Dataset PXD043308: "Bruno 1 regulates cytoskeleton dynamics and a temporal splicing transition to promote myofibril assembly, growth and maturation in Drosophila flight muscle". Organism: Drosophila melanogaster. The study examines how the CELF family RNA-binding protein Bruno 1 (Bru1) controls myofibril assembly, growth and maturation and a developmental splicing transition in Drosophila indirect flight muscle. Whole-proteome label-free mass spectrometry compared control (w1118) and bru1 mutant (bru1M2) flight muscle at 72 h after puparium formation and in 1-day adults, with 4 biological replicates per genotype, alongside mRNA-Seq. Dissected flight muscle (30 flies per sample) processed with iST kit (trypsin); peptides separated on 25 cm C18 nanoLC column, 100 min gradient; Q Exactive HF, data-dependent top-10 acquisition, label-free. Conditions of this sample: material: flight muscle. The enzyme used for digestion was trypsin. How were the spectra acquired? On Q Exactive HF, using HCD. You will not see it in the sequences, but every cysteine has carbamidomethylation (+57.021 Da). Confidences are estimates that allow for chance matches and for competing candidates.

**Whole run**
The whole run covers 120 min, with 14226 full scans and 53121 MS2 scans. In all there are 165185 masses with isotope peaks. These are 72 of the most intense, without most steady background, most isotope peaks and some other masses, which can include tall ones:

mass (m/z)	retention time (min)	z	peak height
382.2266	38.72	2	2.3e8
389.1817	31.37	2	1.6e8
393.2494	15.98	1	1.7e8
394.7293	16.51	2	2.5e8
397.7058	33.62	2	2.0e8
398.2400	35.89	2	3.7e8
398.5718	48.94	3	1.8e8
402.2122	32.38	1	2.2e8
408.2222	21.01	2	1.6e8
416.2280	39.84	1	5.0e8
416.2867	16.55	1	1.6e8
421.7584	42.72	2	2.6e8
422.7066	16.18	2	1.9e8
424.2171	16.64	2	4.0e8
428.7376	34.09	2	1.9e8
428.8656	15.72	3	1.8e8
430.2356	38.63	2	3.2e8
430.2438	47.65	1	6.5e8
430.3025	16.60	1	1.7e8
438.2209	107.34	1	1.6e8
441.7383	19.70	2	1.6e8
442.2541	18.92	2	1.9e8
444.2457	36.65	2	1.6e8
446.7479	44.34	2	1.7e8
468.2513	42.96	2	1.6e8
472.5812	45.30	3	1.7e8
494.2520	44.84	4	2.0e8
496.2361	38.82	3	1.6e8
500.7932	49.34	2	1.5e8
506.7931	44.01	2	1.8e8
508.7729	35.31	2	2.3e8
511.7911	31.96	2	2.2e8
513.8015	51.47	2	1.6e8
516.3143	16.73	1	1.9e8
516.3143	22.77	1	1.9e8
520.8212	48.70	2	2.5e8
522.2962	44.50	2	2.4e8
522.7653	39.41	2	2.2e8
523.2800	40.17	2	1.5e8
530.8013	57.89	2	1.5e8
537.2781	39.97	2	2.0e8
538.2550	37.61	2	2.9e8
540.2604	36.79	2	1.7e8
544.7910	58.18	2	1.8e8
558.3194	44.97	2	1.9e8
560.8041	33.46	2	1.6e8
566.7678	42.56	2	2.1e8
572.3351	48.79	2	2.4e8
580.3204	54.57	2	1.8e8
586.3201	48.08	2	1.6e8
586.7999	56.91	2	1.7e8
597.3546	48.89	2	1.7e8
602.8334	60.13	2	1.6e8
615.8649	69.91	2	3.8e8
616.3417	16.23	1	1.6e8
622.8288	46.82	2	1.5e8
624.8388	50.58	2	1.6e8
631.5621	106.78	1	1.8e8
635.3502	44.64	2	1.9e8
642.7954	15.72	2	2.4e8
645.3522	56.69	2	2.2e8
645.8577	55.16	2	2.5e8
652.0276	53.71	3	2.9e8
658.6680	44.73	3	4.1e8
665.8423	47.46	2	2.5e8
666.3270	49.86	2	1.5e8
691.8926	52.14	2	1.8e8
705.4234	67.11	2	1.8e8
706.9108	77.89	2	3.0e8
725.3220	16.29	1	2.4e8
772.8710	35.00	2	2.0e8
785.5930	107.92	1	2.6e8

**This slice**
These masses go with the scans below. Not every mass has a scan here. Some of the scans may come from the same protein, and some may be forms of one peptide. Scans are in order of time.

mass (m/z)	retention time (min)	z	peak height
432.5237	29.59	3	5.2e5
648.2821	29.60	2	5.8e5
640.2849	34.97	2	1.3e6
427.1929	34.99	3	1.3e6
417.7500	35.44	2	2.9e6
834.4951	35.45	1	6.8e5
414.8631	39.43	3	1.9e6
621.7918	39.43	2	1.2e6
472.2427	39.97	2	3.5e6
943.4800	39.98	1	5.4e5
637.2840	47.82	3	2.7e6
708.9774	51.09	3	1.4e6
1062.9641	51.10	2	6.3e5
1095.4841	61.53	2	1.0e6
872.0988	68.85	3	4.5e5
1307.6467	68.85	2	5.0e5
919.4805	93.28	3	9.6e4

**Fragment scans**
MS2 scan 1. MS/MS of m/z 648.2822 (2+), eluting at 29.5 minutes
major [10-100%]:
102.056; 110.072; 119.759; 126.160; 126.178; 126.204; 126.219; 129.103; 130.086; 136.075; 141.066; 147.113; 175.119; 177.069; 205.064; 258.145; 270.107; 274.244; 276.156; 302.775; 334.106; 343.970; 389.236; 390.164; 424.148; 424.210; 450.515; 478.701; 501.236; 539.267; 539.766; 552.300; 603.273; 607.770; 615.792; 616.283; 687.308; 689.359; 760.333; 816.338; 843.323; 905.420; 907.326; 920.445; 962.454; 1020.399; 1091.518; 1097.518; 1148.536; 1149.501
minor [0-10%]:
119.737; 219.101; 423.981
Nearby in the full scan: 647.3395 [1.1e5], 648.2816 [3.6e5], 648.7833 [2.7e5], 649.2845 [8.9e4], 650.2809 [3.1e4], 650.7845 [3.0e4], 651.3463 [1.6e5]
Proposed sequence: M[Oxidation]GEGSEHYIEK (0.99)
Labelled peaks: y1 +K (147.113); y2 +E (276.156); y3 +I (389.236); y4 +Y (552.300); y5 +H (689.359); y7 +SE (905.420); y8 +G (962.454); y9 +E (1091.518); y10 +G (1148.536); b2 +M[Oxidation]G (205.064); b3 +E (334.106); b8 (907.326); b9 +I (1020.399); y1-H2O (129.103); y1-NH3 (130.086); y2-H2O (258.145); b2-CH4SO (141.066); b3-CH4SO (270.107); b8-CH4SO (843.323); a2 (177.069); precursor-CH4SO^2 (616.283); imm(E) (102.056); imm(H) (110.072); imm(Y) (136.075)

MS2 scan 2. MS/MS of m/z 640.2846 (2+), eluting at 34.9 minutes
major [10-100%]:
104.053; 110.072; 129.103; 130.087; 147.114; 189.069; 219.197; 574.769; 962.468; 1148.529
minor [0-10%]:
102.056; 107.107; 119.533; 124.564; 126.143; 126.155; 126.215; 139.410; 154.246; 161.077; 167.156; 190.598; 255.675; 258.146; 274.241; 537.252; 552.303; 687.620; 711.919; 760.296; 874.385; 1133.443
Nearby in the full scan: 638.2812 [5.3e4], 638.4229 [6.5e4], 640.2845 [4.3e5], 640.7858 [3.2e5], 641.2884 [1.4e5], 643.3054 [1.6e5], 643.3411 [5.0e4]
Relative to scan 1, the neutral mass is about 16.00 Da lighter. Recurring here: scan 1's y1, y4, y8 and y10. Shifted by that mass: scan 1's b2 to 189.069.
Proposed sequence: MGEGSEHYIEK (0.99)
Labelled peaks: y1 +K (147.114); y4 +YIE (552.303); y8 (962.468); y10 +GE (1148.529); y10^2 (574.769); b2 +MG (189.069); b10 (1133.443); y1-H2O (129.103); y1-NH3 (130.087); y2-H2O (258.146); y9-H2O^2 (537.252); a2 (161.077); imm(E) (102.056); imm(M) (104.053); imm(H) (110.072)

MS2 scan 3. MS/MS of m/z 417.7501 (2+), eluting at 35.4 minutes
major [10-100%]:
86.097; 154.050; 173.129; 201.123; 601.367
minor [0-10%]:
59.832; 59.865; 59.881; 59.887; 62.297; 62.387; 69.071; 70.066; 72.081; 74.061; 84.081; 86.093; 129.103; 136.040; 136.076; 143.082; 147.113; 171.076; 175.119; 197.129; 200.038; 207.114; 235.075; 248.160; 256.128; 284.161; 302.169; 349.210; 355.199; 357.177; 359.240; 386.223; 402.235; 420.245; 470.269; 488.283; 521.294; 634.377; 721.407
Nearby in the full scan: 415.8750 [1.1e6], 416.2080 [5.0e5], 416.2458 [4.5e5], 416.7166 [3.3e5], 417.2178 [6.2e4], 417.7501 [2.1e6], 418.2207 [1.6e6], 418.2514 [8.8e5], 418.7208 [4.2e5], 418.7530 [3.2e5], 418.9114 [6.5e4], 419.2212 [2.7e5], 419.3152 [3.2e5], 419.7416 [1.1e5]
Proposed sequence: ISITATTK (0.98)
Labelled peaks: y1 +K (147.113); y2 +T (248.160); y3 +T (349.210); y4 +A (420.245); y5 +T (521.294); y6 +I (634.377); y7 +S (721.407); b2 +IS (201.123); y1-H2O (129.103); y4-H2O (402.235); a2 (173.129); internal-SIT-H2O (284.161); internal-SIT (302.169); imm(T) (74.061); imm(K-NH3) (84.081); imm(L/I) (86.097)

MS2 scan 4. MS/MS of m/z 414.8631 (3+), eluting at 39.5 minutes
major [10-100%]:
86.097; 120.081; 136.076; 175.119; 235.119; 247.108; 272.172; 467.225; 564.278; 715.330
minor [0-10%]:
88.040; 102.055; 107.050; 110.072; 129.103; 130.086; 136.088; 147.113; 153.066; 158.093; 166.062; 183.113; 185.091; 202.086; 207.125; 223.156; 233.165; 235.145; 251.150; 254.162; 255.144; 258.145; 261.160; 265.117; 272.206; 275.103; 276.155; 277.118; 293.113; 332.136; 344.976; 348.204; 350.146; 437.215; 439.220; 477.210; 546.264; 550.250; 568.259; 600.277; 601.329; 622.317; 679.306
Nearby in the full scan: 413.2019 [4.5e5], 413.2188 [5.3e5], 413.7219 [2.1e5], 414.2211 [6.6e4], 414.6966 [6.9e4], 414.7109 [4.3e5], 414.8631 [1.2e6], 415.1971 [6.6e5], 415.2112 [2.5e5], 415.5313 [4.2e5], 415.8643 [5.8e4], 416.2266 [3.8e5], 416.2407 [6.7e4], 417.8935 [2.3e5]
Proposed sequence: EYDPHITDPR (0.90)
Labelled peaks: y1 +R (175.119); y2 +P (272.172); y5 +ITD (601.329); b2 +EY (293.113); y1-NH3 (158.093); y2-H2O (254.162); y2-NH3 (255.144); y8-NH3^2 (467.225); b2-H2O (275.103); b8-H2O^2 (477.210); a1 (102.055); a2 (265.117); internal-PH-CO (207.125); internal-HI-CO (223.156); internal-PH (235.119); internal-HI (251.150); internal-PHI (348.204); internal-DPH (350.146); internal-PHITD (564.278); imm(L/I) (86.097); imm(D) (88.040); imm(H) (110.072); imm(Y) (136.076)

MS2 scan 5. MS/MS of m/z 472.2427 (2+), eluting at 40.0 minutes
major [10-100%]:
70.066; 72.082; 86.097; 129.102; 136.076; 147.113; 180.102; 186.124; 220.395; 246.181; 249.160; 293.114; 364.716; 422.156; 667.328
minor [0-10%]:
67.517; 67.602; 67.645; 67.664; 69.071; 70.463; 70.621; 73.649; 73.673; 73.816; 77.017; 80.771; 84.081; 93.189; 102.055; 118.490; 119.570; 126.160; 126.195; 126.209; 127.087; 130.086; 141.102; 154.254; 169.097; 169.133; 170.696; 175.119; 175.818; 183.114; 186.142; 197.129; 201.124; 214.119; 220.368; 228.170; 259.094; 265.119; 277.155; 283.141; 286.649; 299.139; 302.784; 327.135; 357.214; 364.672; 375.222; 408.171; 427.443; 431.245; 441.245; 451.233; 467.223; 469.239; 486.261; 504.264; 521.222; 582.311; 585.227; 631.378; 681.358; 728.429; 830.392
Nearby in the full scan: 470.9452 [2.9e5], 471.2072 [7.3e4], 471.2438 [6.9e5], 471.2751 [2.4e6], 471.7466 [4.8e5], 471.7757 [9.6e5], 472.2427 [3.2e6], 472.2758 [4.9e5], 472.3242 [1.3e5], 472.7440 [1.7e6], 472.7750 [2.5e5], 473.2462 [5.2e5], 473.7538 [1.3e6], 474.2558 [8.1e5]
Proposed sequence: IYYEEVK (0.99)
Labelled peaks: y1 +K (147.113); y2 +V (246.181); y3 +E (375.222); y4 +E (504.264); y5 +Y (667.328); y6 +Y (830.392); b2 +IY (277.155); y1-H2O (129.102); y1-NH3 (130.086); y2-H2O (228.170); y3-H2O (357.214); y4-H2O (486.261); a2 (249.160); internal-EE (259.094); internal-YE-CO (265.119); internal-YE (293.114); internal-YY-CO (299.139); internal-YY (327.135); internal-YEE (422.156); internal-YEEV (521.222); imm(V) (72.082); imm(K-NH3) (84.081); imm(L/I) (86.097); imm(E) (102.055); imm(Y) (136.076)

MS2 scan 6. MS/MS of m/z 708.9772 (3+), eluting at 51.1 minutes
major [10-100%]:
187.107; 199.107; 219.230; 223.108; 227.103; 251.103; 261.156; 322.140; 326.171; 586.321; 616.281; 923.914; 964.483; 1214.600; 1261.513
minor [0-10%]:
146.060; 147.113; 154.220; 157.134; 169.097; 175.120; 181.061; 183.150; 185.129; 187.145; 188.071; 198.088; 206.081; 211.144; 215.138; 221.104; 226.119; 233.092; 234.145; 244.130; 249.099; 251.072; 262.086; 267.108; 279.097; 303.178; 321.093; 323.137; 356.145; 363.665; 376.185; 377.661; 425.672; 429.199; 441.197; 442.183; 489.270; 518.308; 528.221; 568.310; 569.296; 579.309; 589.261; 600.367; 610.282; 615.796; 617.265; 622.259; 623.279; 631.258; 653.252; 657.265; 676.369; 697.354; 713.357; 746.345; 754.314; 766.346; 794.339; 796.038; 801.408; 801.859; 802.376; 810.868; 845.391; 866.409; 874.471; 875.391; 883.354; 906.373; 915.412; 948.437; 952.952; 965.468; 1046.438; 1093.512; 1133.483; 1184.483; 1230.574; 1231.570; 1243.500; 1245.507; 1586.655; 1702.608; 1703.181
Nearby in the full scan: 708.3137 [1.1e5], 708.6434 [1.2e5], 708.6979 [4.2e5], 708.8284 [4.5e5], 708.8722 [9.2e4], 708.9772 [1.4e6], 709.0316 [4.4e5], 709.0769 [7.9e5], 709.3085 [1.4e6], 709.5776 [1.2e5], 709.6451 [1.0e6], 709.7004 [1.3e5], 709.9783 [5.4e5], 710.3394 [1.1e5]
Proposed sequence: DYPEEGGFHEYSQPLDNK (0.99)
Labelled peaks: y1 +K (147.113); y2 +N (261.156); y3 +D (376.185); y4 +L (489.270); y5 +P (586.321); y7 +SQ (801.408); y8 +Y (964.483); y9 +E (1093.512); y10 +H (1230.574); y10^2 (615.796); y13^2 +GGF (746.345); y14^2 +E (810.868); y16^2 +PE (923.914); y16^3 (616.281); b2 +DY (279.097); y2-NH3 (244.130); y5-H2O (568.310); y5-NH3 (569.296); y6-NH3 (697.354); y14-H2O^2 (801.859); y16-NH3^2 (915.412); a2 (251.103); internal-PLD (326.171); internal-PEE (356.145); y10+i (1231.570)

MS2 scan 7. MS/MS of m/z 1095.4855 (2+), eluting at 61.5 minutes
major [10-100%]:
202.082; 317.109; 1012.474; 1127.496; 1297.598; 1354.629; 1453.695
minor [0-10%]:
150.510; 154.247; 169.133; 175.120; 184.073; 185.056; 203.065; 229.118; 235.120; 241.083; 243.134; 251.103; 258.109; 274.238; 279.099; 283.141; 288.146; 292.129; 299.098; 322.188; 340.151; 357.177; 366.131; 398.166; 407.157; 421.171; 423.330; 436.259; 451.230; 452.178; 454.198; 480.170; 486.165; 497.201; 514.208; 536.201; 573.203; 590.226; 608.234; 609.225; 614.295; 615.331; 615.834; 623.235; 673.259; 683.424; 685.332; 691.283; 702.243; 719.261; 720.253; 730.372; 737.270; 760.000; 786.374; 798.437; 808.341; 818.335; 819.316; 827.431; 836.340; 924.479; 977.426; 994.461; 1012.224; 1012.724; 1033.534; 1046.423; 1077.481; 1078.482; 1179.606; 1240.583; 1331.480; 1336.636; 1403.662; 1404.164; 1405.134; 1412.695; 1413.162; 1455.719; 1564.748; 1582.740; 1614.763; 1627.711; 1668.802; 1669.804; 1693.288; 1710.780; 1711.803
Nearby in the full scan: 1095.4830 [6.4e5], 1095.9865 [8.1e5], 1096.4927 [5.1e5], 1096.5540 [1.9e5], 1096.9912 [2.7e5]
Proposed sequence: NSDYQEVGGLDPETAYEFR (0.99)
Labelled peaks: y1 +R (175.120); y2 +F (322.188); y3 +E (451.230); y4 +Y (614.295); y5 +A (685.332); y6 +T (786.374); y8 +PE (1012.474); y9 +D (1127.496); y10 +L (1240.583); y11 +G (1297.598); y12 +G (1354.629); y13 +V (1453.695); y14 +E (1582.740); y15 +Q (1710.780); b2 +NS (202.082); b3 +D (317.109); b4 +Y (480.170); b5 +Q (608.234); b6 +E (737.270); b7 +V (836.340); y8-H2O (994.461); y14-H2O (1564.748); b2-H2O (184.073); b2-NH3 (185.056); b3-H2O (299.098); b5-H2O (590.226); b6-H2O (719.261); b6-NH3 (720.253); b7-H2O (818.335); b7-NH3 (819.316); a4 (452.178); internal-SD (203.065); internal-EV (229.118); internal-DY-CO (251.103); internal-QE (258.109); internal-DY (279.099); internal-YQ (292.129); internal-QEV (357.177); internal-SDY (366.131); internal-DYQ (407.157); internal-YQE (421.171); internal-DYQE (536.201)

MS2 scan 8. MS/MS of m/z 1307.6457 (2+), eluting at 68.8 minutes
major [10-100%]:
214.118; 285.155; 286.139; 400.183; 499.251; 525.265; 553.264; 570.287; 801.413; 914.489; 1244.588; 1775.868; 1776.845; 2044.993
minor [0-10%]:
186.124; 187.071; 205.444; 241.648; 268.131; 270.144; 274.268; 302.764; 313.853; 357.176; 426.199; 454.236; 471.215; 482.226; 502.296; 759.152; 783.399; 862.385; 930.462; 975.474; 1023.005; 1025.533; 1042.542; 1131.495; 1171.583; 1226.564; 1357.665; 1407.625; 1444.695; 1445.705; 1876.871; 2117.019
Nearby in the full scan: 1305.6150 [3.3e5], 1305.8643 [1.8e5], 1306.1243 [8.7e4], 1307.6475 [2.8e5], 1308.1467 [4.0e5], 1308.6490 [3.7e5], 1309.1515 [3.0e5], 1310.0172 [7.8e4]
Proposed sequence: DAVNVAPATPSFSWEQLPSDNGLAK (0.99)
Labelled peaks: y5 (502.296); y8 +PSD (801.413); y9 +L (914.489); y10 +Q (1042.542); y11 +E (1171.583); y12 +W (1357.665); y13 +S (1444.695); y16 +PSF (1775.868); y17 +T (1876.871); y19 +PA (2044.993); y19^2 (1023.005); b2 +DA (187.071); b3 +V (286.139); b4 +N (400.183); b5 +V (499.251); b6 +A (570.287); y8-H2O (783.399); y10-NH3 (1025.533); y17-NH3^2 (930.462); b3-H2O (268.131); b5-NH3 (482.226); b6-NH3 (553.264); internal-VN-CO (186.124); internal-VN (214.118); internal-PAT (270.144); internal-AVN (285.155); internal-ATPS (357.176); y13+i (1445.705)

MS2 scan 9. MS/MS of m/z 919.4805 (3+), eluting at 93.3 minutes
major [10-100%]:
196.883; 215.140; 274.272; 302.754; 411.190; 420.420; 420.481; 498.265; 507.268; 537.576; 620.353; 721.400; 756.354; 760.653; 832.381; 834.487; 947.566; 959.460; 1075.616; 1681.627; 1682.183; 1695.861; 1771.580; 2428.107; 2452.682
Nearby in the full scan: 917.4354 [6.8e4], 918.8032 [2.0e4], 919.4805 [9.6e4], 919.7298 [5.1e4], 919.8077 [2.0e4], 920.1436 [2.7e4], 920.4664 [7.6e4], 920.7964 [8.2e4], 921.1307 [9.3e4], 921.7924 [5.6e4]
Proposed sequence: none found

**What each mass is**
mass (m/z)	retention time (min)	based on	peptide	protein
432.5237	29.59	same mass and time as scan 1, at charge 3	M[Oxidation]GEGSEHYIEK	Nrg
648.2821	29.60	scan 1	M[Oxidation]GEGSEHYIEK	Nrg
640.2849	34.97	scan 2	MGEGSEHYIEK	Nrg
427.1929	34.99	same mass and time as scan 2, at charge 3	MGEGSEHYIEK	Nrg
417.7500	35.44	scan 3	ISITATTK	Nrg
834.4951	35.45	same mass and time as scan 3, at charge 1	ISITATTK	Nrg
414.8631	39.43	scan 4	EYDPHITDPR	Nrg
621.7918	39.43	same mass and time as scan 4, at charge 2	EYDPHITDPR	Nrg
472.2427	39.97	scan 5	IYYEEVK	Nrg
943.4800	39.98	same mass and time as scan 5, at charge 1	IYYEEVK	Nrg
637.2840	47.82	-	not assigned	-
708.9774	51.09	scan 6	DYPEEGGFHEYSQPLDNK	Nrg
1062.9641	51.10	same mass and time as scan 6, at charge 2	DYPEEGGFHEYSQPLDNK	Nrg
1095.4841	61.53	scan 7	NSDYQEVGGLDPETAYEFR	Nrg
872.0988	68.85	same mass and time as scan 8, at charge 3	DAVNVAPATPSFSWEQLPSDNGLAK	Nrg
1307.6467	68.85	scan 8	DAVNVAPATPSFSWEQLPSDNGLAK	Nrg
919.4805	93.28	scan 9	not assigned	-

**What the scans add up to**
- Scans 1, 2, 3, 4, 5, 6, 7 and 8: 7 peptides of Neuroglian (Nrg, P20241). These scans cover residues 952-958, 967-976, 993-1011, 1016-1040, 1077-1095 and 1175-1192 of its 1302 residues.